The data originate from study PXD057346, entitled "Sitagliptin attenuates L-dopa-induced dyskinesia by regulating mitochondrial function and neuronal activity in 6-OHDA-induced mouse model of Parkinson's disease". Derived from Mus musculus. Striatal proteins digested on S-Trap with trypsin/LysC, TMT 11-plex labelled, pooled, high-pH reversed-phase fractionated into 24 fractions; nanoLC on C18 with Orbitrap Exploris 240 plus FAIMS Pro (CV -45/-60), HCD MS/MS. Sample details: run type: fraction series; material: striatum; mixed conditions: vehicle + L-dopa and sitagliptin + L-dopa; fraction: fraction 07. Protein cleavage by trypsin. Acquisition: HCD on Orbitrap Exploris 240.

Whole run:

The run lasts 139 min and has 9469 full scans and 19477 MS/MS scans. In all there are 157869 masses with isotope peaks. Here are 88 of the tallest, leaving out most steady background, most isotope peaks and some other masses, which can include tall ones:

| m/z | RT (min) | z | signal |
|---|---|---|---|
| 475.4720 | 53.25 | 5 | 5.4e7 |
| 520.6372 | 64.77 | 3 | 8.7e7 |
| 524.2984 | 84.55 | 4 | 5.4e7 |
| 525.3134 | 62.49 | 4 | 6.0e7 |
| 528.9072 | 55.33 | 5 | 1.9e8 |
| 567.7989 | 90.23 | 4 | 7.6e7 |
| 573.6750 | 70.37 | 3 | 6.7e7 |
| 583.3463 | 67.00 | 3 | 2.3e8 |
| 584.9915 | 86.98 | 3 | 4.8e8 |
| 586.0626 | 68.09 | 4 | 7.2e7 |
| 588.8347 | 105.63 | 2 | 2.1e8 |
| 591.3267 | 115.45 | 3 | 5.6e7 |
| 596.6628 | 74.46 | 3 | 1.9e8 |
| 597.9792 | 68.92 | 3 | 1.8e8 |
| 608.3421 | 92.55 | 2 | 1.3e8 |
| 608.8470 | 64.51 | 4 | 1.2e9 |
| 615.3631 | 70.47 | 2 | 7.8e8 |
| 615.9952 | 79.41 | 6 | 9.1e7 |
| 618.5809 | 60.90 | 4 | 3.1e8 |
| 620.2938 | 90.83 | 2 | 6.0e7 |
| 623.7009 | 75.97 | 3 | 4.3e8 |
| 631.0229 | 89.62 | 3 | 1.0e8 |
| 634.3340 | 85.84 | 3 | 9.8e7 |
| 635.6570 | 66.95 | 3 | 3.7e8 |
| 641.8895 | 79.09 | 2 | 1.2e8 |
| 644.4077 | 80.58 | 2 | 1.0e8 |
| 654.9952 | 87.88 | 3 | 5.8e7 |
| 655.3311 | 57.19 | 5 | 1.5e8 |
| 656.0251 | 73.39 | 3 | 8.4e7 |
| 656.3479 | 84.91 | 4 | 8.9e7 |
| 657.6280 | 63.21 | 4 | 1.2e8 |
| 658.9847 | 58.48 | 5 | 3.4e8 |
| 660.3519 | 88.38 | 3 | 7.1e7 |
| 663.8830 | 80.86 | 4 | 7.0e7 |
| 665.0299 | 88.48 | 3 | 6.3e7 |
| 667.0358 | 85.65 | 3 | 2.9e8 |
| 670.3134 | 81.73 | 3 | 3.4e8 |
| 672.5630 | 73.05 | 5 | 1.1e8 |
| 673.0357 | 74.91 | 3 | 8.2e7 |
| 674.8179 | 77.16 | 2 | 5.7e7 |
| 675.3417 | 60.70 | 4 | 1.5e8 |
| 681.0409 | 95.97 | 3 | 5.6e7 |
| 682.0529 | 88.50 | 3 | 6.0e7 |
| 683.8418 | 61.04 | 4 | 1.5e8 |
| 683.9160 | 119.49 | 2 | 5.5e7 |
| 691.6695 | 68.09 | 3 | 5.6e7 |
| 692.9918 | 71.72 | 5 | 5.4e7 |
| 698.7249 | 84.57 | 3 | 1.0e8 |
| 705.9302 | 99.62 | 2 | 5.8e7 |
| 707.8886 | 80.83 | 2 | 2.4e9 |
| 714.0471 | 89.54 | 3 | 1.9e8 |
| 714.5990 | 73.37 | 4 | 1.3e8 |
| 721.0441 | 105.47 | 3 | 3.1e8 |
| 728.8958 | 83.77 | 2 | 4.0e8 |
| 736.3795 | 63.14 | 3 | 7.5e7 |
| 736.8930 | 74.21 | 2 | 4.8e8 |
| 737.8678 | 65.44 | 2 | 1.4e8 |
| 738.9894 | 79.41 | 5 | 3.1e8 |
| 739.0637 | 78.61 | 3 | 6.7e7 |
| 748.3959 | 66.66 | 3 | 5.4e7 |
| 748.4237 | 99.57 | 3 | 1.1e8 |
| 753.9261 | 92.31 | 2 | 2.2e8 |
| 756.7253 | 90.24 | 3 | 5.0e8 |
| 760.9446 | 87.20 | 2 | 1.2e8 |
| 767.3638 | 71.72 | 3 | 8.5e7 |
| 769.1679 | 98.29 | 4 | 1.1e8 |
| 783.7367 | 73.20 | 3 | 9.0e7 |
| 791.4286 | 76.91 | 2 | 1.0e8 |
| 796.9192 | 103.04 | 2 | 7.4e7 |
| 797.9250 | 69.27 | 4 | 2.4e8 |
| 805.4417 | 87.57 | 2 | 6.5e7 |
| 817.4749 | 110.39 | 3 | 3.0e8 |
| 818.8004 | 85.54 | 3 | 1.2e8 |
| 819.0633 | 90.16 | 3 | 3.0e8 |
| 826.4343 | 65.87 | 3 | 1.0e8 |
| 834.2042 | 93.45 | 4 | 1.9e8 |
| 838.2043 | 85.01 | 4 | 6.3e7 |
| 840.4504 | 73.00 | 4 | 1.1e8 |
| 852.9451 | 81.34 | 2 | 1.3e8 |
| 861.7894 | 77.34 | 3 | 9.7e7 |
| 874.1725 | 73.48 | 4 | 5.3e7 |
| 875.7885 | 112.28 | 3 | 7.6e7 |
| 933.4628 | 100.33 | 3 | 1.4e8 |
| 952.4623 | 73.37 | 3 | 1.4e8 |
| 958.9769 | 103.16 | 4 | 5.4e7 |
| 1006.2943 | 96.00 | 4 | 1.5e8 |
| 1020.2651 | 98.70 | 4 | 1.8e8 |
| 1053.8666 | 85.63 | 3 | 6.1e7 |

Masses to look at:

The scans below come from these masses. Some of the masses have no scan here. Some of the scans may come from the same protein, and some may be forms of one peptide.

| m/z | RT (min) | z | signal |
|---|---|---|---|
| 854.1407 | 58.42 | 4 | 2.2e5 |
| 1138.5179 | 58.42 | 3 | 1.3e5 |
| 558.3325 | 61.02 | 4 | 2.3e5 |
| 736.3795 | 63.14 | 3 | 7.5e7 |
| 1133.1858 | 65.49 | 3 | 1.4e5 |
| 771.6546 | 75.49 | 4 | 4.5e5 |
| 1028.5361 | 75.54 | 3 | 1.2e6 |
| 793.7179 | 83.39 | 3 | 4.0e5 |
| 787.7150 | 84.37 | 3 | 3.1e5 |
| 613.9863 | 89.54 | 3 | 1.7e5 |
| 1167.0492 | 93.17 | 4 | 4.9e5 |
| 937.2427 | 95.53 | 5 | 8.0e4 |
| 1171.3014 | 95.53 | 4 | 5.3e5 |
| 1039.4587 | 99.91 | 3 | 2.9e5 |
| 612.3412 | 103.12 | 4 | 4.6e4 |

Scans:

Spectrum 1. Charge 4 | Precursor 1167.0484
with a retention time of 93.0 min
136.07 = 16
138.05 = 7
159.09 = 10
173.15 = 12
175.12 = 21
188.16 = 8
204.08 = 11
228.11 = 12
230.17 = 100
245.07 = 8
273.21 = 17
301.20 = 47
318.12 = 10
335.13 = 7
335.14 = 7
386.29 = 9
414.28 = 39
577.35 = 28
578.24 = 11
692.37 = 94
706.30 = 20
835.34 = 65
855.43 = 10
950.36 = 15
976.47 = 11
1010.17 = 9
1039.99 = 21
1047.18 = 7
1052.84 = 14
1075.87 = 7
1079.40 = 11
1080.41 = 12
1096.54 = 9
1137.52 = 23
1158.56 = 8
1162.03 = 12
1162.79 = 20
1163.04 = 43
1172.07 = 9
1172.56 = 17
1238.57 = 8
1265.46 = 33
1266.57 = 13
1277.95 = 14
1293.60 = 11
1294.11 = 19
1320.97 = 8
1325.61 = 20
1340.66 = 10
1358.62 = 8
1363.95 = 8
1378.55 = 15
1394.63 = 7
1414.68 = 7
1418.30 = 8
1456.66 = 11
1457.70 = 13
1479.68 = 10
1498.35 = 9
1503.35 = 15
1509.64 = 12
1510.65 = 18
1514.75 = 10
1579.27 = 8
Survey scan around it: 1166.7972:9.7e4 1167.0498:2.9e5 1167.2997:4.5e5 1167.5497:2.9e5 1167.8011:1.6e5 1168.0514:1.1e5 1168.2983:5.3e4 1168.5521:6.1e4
Best match: (tmt)-ALYDYDGQEQ(-nh3)DELSFK(tmt)AGDELTK(tmt)LGEEDEQGWC(cam)R
Conf.: about even
Alternatives: (tmt)-ALYDYDGQ(-nh3)EQDELSFK(tmt)AGDELTK(tmt)LGEEDEQGWC(cam)R (less likely)
The site of the modification is ambiguous.
Source protein: Protein kinase C and casein kinase substrate in neurons protein 1 (Pacsin1, Q61644), if the peptide is right
Labelled peaks for the first candidate: 136.07 = imm. Y | 159.09 = imm. W | 175.12 = y1 | 230.17 = whole tag | 245.07 = int(DE) | 273.21 = a1 | 301.20 = b1 | 318.12 = y2-17 | 335.14 = y2 | 386.29 = a2 | 414.28 = b2 | 577.35 = b3 | 578.24 = y4 | 692.37 = b4 | 706.30 = y5 | 835.34 = y6 | 855.43 = b5 | 950.36 = y7 | 1039.99 = y15^2+ | 1079.40 = y8 | 1080.41 = y8 isotope | 1096.54 = b23^3+ | 1137.52 = b8-18 | 1162.79 = parent-17^4+ | 1163.04 = parent-17^4+ isotope | 1172.56 = b16^2+ | 1265.46 = y10 | 1266.57 = b9-18 | 1294.11 = b19^2+ | 1358.62 = b20^2+ | 1378.55 = y11 | 1456.66 = b22-18^2+

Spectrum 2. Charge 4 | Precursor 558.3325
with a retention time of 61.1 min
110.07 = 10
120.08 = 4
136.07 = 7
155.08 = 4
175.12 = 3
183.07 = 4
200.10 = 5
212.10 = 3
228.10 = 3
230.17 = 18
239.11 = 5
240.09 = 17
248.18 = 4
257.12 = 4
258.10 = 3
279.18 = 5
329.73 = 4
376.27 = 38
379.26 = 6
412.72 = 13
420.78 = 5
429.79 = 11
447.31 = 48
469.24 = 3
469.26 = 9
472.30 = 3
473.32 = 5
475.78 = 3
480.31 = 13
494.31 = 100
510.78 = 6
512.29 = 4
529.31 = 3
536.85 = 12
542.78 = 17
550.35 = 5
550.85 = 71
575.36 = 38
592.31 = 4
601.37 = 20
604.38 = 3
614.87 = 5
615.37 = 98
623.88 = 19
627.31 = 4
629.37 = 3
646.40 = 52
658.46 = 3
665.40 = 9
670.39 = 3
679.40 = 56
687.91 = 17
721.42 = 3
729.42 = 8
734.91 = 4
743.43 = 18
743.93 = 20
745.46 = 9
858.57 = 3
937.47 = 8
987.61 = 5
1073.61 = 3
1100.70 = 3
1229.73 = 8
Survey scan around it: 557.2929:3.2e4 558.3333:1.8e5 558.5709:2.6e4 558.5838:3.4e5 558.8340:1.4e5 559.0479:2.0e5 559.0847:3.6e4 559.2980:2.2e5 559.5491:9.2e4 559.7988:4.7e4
Best match: (tmt)-AK(tmt)VTELEQQVAQAK(tmt)
Conf.: almost certain
Source protein: SH3 domain-binding protein 5-like (Sh3bp5l, Q99LH9)
Labelled peaks: 200.10 = int(AQ) | 230.17 = whole tag | 240.09 = int(EQ-18) | 257.12 = int(QQ) | 258.10 = int(EQ) | 329.73 = b2^2+ | 376.27 = y1 | 379.26 = b3^2+ | 420.78 = b4-18^2+ | 429.79 = b4^2+ | 447.31 = y2 | 494.31 = b5^2+ | 550.85 = b6^2+ | 575.36 = y3 | 615.37 = b7^2+ | 629.37 = y4-17 | 646.40 = y4 | 658.46 = b2 | 670.39 = b8-18^2+ | 679.40 = b8^2+ | 734.91 = b9-17^2+ | 743.43 = b9^2+ | 743.93 = b9^2+ isotope | 745.46 = y5 | 858.57 = b4 | 987.61 = b5 | 1100.70 = b6 | 1229.73 = b7

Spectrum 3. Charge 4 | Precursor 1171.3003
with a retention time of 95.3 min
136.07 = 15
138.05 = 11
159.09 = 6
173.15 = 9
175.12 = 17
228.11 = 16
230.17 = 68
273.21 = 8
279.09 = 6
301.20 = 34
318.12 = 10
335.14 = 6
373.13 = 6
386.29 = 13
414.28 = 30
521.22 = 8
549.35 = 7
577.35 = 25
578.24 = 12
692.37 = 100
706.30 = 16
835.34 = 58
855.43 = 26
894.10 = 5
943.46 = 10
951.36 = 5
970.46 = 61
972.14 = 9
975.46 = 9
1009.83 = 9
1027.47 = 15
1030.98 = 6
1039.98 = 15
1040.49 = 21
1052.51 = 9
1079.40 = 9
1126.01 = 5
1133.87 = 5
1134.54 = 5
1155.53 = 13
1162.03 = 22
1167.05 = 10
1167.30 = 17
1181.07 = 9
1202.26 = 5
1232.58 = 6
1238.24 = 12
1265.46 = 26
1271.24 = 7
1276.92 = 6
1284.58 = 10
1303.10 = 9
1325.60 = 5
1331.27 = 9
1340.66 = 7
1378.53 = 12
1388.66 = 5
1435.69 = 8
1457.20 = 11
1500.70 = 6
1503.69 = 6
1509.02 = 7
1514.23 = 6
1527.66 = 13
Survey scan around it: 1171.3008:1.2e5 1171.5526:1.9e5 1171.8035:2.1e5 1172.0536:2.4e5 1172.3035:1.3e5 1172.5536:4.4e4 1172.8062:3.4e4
Best match: (tmt)-ALYDYDGQEQDELSFK(tmt)AGDELTK(tmt)LGEEDEQGWC(cam)R
Conf.: almost certain
Source protein: Protein kinase C and casein kinase substrate in neurons protein 1 (Pacsin1, Q61644)
Labelled peaks: 136.07 = imm. Y | 159.09 = imm. W | 175.12 = y1 | 230.17 = whole tag | 273.21 = a1 | 279.09 = int(YD) | 301.20 = b1 | 318.12 = y2-17 | 335.14 = y2 | 373.13 = int(EQD) | 386.29 = a2 | 414.28 = b2 | 521.22 = y3 | 549.35 = a3 | 577.35 = b3 | 578.24 = y4 | 692.37 = b4 | 706.30 = y5 | 835.34 = y6 | 855.43 = b5 | 970.46 = b6 | 975.46 = y14^2+ | 1027.47 = b7 | 1030.98 = y15-18^2+ | 1039.98 = y15^2+ | 1040.49 = y15^2+ isotope | 1052.51 = y23^3+ | 1079.40 = y8 | 1126.01 = y17^2+ | 1155.53 = b8 | 1167.05 = parent-17^4+ | 1167.30 = parent-17^4+ isotope | 1181.07 = b16^2+ | 1238.24 = y28^3+ | 1265.46 = y10 | 1284.58 = b9 | 1457.20 = y21^2+ | 1527.66 = b11

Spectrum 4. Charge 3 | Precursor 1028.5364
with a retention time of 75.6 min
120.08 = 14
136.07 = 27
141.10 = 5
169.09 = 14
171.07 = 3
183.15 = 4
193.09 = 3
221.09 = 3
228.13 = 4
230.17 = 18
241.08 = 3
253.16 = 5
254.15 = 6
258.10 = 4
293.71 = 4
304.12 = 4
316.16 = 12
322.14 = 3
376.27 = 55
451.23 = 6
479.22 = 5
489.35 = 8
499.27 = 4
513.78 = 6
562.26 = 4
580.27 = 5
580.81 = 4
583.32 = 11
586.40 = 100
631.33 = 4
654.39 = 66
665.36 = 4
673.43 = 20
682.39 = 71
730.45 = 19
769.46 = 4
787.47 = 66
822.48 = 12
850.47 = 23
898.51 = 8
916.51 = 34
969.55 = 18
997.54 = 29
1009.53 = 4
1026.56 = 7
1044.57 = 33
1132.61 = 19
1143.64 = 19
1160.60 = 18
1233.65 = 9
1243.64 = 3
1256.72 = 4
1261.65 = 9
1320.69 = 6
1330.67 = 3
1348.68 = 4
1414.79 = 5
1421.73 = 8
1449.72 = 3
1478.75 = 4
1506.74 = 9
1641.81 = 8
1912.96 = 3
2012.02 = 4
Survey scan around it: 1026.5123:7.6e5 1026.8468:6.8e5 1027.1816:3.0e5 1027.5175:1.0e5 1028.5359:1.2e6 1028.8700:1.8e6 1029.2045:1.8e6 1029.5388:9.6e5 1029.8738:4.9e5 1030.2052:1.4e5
Best match: IRAGGAGVPAFYTSTGYGTLVQEGGSPIK(tmt)
Conf.: almost certain
Source protein: Succinyl-CoA:3-ketoacid coenzyme A transferase 1, mitochondrial (Oxct1, Q9D0K2)
Labelled peaks: 120.08 = imm. F | 136.07 = imm. Y | 141.10 = int(PA-28) | 169.09 = int(PA) | 193.09 = int(GY-28) | 221.09 = int(GY) | 228.13 = int(VQ) | 230.17 = whole tag | 253.16 = b2-17 | 254.15 = int(GVP) | 258.10 = int(QE) | 293.71 = y3^2+ | 304.12 = int(TGY-18) | 316.16 = int(PAF) | 322.14 = int(TGY) | 376.27 = y1 | 479.22 = int(PAFY) | 489.35 = y2 | 499.27 = b11^2+ | 513.78 = y8-18^2+ | 580.27 = int(PAFYT) | 580.81 = b12^2+ | 583.32 = b7 | 586.40 = y3 | 631.33 = b13^2+ | 654.39 = a8 | 665.36 = b8-17 | 673.43 = y4 | 682.39 = b8 | 730.45 = y5 | 769.46 = y6-18 | 787.47 = y6 | 822.48 = a10 | 850.47 = b10 | 898.51 = y7-18 | 916.51 = y7 | 969.55 = a11 | 997.54 = b11 | 1026.56 = y8-18 | 1044.57 = y8 | 1132.61 = a12 | 1143.64 = y9 | 1160.60 = b12 | 1233.65 = a13 | 1243.64 = b13-18 | 1256.72 = y10 | 1261.65 = b13 | 1320.69 = a14 | 1330.67 = b14-18 | 1348.68 = b14 | 1414.79 = y12 | 1421.73 = a15 | 1449.72 = b15 | 1478.75 = a16 | 1506.74 = b16

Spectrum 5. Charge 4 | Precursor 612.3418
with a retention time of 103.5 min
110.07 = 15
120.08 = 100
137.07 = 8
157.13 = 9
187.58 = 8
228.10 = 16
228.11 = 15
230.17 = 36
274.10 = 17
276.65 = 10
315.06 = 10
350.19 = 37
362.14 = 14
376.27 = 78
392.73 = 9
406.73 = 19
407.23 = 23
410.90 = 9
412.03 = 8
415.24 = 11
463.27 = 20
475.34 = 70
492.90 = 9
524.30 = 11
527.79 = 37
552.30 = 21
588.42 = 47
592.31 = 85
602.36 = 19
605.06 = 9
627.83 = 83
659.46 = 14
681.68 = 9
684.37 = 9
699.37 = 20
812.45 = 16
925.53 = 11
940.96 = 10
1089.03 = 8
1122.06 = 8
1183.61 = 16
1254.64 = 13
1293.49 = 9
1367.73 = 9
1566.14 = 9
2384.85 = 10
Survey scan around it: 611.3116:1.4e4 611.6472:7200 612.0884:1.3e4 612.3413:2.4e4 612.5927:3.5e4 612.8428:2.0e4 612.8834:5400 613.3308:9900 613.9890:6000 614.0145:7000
Best match: (tmt)-GQHFILEEAITGDFALVK(tmt)
Conf.: almost certain
Source protein: Succinyl-CoA:3-ketoacid coenzyme A transferase 1, mitochondrial (Oxct1, Q9D0K2)
Labelled peaks: 110.07 = imm. H | 120.08 = imm. F | 230.17 = whole tag | 274.10 = int(TGD) | 276.65 = b3^2+ | 350.19 = b4^2+ | 376.27 = y1 | 406.73 = b5^2+ | 415.24 = b2 | 463.27 = b6^2+ | 475.34 = y2 | 524.30 = a3 | 527.79 = b7^2+ | 552.30 = b3 | 588.42 = y3 | 592.31 = b8^2+ | 627.83 = b9^2+ | 659.46 = y4 | 684.37 = b10^2+ | 699.37 = b4 | 812.45 = b5 | 925.53 = b6 | 1183.61 = b8 | 1254.64 = b9 | 1367.73 = b10

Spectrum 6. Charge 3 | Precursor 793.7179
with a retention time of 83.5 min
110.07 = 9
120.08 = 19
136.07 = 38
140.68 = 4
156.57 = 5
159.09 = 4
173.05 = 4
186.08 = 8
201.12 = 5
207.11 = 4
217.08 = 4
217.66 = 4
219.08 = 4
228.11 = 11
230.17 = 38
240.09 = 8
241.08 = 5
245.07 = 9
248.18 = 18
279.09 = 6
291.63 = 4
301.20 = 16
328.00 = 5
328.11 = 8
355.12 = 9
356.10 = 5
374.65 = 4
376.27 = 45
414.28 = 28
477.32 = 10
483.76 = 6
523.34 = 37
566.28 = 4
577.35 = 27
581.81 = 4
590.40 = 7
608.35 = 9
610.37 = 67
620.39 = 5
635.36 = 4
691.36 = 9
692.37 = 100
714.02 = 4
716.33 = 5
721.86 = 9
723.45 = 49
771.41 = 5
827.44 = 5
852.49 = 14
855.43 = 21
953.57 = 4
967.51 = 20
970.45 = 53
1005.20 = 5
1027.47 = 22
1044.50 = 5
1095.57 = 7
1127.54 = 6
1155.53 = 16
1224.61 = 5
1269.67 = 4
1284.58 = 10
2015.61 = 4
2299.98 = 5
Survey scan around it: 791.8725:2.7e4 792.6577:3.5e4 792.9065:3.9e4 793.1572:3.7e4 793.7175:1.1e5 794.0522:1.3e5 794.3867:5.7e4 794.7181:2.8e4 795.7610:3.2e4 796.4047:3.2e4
Relative to scan 3, this peptide measures about 2303.04 Da lighter. Recurring here: that scan's b2, b3, b4, b5, b6, b7, b8 and b9.
Best match: (tmt)-ALYDYDGQEQDELSFK(tmt)
Conf.: almost certain
Source protein: Protein kinase C and casein kinase substrate in neurons protein 1 (Pacsin1, Q61644)
Labelled peaks: 120.08 = imm. F | 136.07 = imm. Y | 173.05 = int(DG) | 186.08 = int(GQ) | 201.12 = int(LS) | 217.08 = int(DE-28) | 230.17 = whole tag | 245.07 = int(DE) | 279.09 = int(YD) | 301.20 = b1 | 376.27 = y1 | 414.28 = b2 | 523.34 = y2 | 577.35 = b3 | 610.37 = y3 | 692.37 = b4 | 723.45 = y4 | 827.44 = a5 | 852.49 = y5 | 855.43 = b5 | 967.51 = y6 | 970.45 = b6 | 1027.47 = b7 | 1095.57 = y7 | 1127.54 = a8 | 1155.53 = b8 | 1224.61 = y8 | 1284.58 = b9

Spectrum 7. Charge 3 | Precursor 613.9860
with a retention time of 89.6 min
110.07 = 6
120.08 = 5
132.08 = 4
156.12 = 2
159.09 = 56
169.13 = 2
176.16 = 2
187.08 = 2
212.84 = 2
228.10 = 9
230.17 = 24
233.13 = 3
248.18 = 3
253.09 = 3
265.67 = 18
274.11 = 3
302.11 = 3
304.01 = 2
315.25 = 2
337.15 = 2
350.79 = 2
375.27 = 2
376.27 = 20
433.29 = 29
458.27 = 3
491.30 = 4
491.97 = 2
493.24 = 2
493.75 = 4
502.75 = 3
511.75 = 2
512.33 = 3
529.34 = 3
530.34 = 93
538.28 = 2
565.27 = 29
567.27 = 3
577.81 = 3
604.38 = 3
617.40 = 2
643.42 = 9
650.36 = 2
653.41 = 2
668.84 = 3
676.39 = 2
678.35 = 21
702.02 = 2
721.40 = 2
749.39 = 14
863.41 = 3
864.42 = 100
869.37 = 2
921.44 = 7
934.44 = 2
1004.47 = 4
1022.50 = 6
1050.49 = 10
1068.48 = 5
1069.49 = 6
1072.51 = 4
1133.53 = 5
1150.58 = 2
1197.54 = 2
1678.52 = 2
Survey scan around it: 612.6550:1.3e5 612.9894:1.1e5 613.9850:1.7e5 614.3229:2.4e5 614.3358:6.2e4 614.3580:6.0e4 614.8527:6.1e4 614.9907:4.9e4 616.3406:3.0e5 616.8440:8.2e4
Best match: (tmt)-YGDLAN(deam)WM(ox)IPGK(tmt)
Conf.: almost certain
Source protein: Succinyl-CoA:3-ketoacid coenzyme A transferase 1, mitochondrial (Oxct1, Q9D0K2)
Labelled peaks: 159.09 = imm. W | 230.17 = whole tag | 265.67 = y3^2+ | 274.11 = int(N(deam)W-28) | 302.11 = int(N(deam)W) | 376.27 = y1 | 433.29 = y2 | 512.33 = y3-18 | 530.34 = y3 | 565.27 = b3 | 643.42 = y4 | 650.36 = a4 | 678.35 = b4 | 721.40 = a5 | 749.39 = b5 | 864.42 = b6 | 1022.50 = a7 | 1050.49 = b7 | 1133.53 = b8-64 | 1197.54 = b8

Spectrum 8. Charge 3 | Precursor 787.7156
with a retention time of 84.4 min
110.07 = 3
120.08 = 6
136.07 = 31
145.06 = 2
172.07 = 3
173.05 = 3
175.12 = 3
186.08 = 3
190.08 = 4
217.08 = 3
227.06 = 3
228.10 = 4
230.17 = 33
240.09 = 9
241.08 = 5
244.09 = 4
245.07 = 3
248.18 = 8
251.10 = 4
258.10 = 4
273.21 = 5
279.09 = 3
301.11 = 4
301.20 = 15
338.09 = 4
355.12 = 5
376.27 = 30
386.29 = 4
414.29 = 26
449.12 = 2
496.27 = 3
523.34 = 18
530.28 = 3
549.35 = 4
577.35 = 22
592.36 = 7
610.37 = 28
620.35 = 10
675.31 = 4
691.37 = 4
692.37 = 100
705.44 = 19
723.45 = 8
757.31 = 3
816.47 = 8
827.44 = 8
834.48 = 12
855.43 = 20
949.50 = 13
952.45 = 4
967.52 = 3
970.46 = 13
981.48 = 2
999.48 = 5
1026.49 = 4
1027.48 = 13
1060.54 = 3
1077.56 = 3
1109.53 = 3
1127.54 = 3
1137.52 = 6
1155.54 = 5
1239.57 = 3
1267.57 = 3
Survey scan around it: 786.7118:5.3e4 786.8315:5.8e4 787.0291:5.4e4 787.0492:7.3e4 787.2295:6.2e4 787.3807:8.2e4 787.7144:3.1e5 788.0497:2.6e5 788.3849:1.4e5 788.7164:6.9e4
Best match: unknown

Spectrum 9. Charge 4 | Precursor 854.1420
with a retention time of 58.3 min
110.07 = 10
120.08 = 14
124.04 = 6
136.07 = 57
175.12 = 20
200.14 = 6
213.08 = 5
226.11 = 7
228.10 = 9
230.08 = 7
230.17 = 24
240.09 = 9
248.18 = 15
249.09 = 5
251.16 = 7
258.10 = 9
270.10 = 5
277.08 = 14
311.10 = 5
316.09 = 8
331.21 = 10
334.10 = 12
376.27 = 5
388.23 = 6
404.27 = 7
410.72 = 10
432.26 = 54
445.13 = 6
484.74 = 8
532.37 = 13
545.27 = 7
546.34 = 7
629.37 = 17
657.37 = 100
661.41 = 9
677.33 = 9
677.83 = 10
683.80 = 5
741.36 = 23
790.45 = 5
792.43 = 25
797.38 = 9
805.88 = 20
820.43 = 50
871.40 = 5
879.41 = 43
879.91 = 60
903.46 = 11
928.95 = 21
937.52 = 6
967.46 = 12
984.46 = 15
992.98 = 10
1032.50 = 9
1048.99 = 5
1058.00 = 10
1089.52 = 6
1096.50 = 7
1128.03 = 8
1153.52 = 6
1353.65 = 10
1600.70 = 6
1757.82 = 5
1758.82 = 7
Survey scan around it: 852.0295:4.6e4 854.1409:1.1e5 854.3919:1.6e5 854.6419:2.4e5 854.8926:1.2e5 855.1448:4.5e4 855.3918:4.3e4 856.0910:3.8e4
Best match: (tmt)-TTPQYM(ox)EGM(ox)EQVFEQC(cam)QQFEEK(tmt)R
Conf.: almost certain
Source protein: Protein kinase C and casein kinase substrate in neurons protein 1 (Pacsin1, Q61644)
Labelled peaks: 120.08 = imm. F | 136.07 = imm. Y | 175.12 = y1 | 226.11 = int(PQ) | 230.17 = whole tag | 240.09 = int(EQ-18) | 249.09 = int(M(ox)E-28) | 258.10 = int(EQ) | 277.08 = int(M(ox)E) | 311.10 = int(YM(ox)) | 316.09 = int(M(ox)EG-18) | 331.21 = b1 | 334.10 = int(M(ox)EG) | 404.27 = a2 | 432.26 = b2 | 532.37 = y2 | 629.37 = a4 | 657.37 = b4 | 661.41 = y3 | 677.33 = y8^2+ | 677.83 = y8^2+ isotope | 741.36 = y9^2+ | 790.45 = y4 | 792.43 = a5 | 805.88 = y10^2+ | 820.43 = b5 | 879.41 = y11^2+ | 879.91 = y11^2+ isotope | 903.46 = b6-64 | 928.95 = y12^2+ | 937.52 = y5 | 967.46 = b6 | 984.46 = y13-17^2+ | 992.98 = y13^2+ | 1032.50 = b7-64 | 1048.99 = y14-17^2+ | 1089.52 = b8-64 | 1096.50 = b7 | 1153.52 = b8 | 1353.65 = y8 | 1757.82 = y11 | 1758.82 = y11 isotope

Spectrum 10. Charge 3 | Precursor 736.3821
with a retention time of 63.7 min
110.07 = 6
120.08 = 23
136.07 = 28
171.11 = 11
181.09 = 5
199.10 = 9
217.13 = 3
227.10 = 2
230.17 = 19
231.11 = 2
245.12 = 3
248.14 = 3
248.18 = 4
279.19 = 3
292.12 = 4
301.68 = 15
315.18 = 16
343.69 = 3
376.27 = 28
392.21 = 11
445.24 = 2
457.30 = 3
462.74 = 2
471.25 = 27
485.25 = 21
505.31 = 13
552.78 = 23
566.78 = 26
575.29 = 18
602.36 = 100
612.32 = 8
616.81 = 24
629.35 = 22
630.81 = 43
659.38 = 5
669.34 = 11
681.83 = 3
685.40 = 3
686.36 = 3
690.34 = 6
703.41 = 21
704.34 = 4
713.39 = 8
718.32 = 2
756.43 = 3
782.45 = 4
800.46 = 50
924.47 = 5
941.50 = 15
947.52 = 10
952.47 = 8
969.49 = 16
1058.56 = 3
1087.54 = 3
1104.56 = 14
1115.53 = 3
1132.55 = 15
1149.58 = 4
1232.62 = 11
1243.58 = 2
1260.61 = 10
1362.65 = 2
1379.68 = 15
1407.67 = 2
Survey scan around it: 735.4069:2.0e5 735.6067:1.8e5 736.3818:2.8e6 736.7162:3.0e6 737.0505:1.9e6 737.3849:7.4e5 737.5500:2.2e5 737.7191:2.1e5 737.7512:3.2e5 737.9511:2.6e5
Best match: (tmt)-ARGDGPWYQFPTPEK(tmt)
Conf.: almost certain
Source protein: NADH dehydrogenase [ubiquinone] 1 beta subcomplex subunit 5, mitochondrial (Ndufb5, Q9CQH3)
Labelled peaks: 120.08 = imm. F | 136.07 = imm. Y | 171.11 = int(PT-28) | 181.09 = int(PT-18) | 199.10 = int(PT) | 217.13 = int(FP-28) | 227.10 = int(PE) | 230.17 = whole tag | 245.12 = int(FP) | 292.12 = int(YQ) | 301.68 = y3^2+ | 315.18 = b4^2+ | 343.69 = b5^2+ | 376.27 = y1 | 392.21 = b6^2+ | 457.30 = b2 | 485.25 = b7^2+ | 505.31 = y2 | 566.78 = b8^2+ | 602.36 = y3 | 612.32 = b4-17 | 629.35 = b4 | 630.81 = b9^2+ | 669.34 = b5-17 | 685.40 = y4-18 | 686.36 = b5 | 703.41 = y4 | 704.34 = b10^2+ | 782.45 = y5-18 | 800.46 = y5 | 941.50 = a7 | 947.52 = y6 | 952.47 = b7-17 | 969.49 = b7 | 1058.56 = y7-17 | 1104.56 = a8 | 1115.53 = b8-17 | 1132.55 = b8 | 1232.62 = a9 | 1243.58 = b9-17 | 1260.61 = b9 | 1379.68 = a10 | 1407.67 = b10

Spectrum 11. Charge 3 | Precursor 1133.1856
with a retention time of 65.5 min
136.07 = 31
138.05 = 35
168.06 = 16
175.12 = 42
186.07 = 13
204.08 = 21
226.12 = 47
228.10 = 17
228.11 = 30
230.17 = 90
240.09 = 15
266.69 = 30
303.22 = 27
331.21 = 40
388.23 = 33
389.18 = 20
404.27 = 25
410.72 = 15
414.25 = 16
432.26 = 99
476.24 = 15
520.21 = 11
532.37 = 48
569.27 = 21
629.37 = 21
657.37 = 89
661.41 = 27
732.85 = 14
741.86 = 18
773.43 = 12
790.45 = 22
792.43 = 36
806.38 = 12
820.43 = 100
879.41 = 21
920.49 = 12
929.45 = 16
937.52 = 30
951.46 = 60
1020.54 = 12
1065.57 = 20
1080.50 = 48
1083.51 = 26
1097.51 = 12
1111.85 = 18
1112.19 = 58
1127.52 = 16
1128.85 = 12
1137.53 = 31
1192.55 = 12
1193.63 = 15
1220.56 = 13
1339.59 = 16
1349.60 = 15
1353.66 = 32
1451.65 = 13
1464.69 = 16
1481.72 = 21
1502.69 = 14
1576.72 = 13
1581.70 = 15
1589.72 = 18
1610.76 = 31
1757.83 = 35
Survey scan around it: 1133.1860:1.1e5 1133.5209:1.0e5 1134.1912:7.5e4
Against scan 9, the neutral mass is about 16.00 Da lighter. Shared peaks include that scan's y1, y2, y3, y4, y5, y8, y11 and y11^2+. Shifted by that mass: that scan's b6 to 951.46, b7 to 1080.50, b8 to 1137.53.
Best match: (tmt)-TTPQYMEGM(ox)EQVFEQC(cam)QQFEEK(tmt)R
Conf.: almost certain
Source protein: Protein kinase C and casein kinase substrate in neurons protein 1 (Pacsin1, Q61644)
Labelled peaks: 136.07 = imm. Y | 175.12 = y1 | 226.12 = int(PQ) | 230.17 = whole tag | 266.69 = y2^2+ | 303.22 = a1 | 331.21 = b1 | 389.18 = int(PQY) | 404.27 = a2 | 414.25 = b2-18 | 432.26 = b2 | 520.21 = int(PQYM) | 532.37 = y2 | 629.37 = a4 | 657.37 = b4 | 661.41 = y3 | 732.85 = y9-17^2+ | 773.43 = y4-17 | 790.45 = y4 | 792.43 = a5 | 820.43 = b5 | 879.41 = y11^2+ | 920.49 = y5-17 | 937.52 = y5 | 951.46 = b6 | 1065.57 = y6 | 1080.50 = b7 | 1111.85 = parent-64^3+ | 1112.19 = parent-64^3+ isotope | 1127.52 = parent-17^3+ | 1137.53 = b8 | 1193.63 = y7 | 1220.56 = b9-64 | 1349.60 = b10-64 | 1353.66 = y8 | 1464.69 = y9-17 | 1481.72 = y9 | 1576.72 = b12-64 | 1610.76 = y10 | 1757.83 = y11

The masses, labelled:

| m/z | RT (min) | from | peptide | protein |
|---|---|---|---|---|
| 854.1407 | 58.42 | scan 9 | (tmt)-TTPQYM(ox)EGM(ox)EQVFEQC(cam)QQFEEK(tmt)R | Pacsin1 |
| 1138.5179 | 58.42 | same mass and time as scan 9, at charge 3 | (tmt)-TTPQYM(ox)EGM(ox)EQVFEQC(cam)QQFEEK(tmt)R | Pacsin1 |
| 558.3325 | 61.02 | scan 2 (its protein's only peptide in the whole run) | (tmt)-AK(tmt)VTELEQQVAQAK(tmt) | Sh3bp5l (rests on one peptide) |
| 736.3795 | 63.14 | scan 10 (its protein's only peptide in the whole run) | (tmt)-ARGDGPWYQFPTPEK(tmt) | Ndufb5 (rests on one peptide) |
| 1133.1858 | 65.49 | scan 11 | (tmt)-TTPQYMEGM(ox)EQVFEQC(cam)QQFEEK(tmt)R | Pacsin1 |
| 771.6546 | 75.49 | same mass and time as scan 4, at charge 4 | IRAGGAGVPAFYTSTGYGTLVQEGGSPIK(tmt) | Oxct1 |
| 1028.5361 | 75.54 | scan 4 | IRAGGAGVPAFYTSTGYGTLVQEGGSPIK(tmt) | Oxct1 |
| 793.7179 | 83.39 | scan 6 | (tmt)-ALYDYDGQEQDELSFK(tmt) | Pacsin1 |
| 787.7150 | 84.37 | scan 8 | unknown | - |
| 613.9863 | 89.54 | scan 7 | (tmt)-YGDLAN(deam)WM(ox)IPGK(tmt) | Oxct1 |
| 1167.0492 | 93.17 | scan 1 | (tmt)-ALYDYDGQEQ(-nh3)DELSFK(tmt)AGDELTK(tmt)LGEEDEQGWC(cam)R (only a guess) | Pacsin1, if the peptide is right |
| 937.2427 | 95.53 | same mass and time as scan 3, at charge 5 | (tmt)-ALYDYDGQEQDELSFK(tmt)AGDELTK(tmt)LGEEDEQGWC(cam)R | Pacsin1 |
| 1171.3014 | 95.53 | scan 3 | (tmt)-ALYDYDGQEQDELSFK(tmt)AGDELTK(tmt)LGEEDEQGWC(cam)R | Pacsin1 |
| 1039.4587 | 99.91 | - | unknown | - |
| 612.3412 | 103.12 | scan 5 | (tmt)-GQHFILEEAITGDFALVK(tmt) | Oxct1 |

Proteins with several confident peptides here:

- Scans 3, 6, 9 and 11: 3 peptides of Protein kinase C and casein kinase substrate in neurons protein 1 (Pacsin1, Q61644). These scans cover residues 216-238 and 389-422 of its 441 residues. Scan 1 may belong here too.
- Scans 4, 5 and 7: 3 peptides of Succinyl-CoA:3-ketoacid coenzyme A transferase 1, mitochondrial (Oxct1, Q9D0K2). These scans cover residues 145-173, 194-211 and 407-418 of its 520 residues.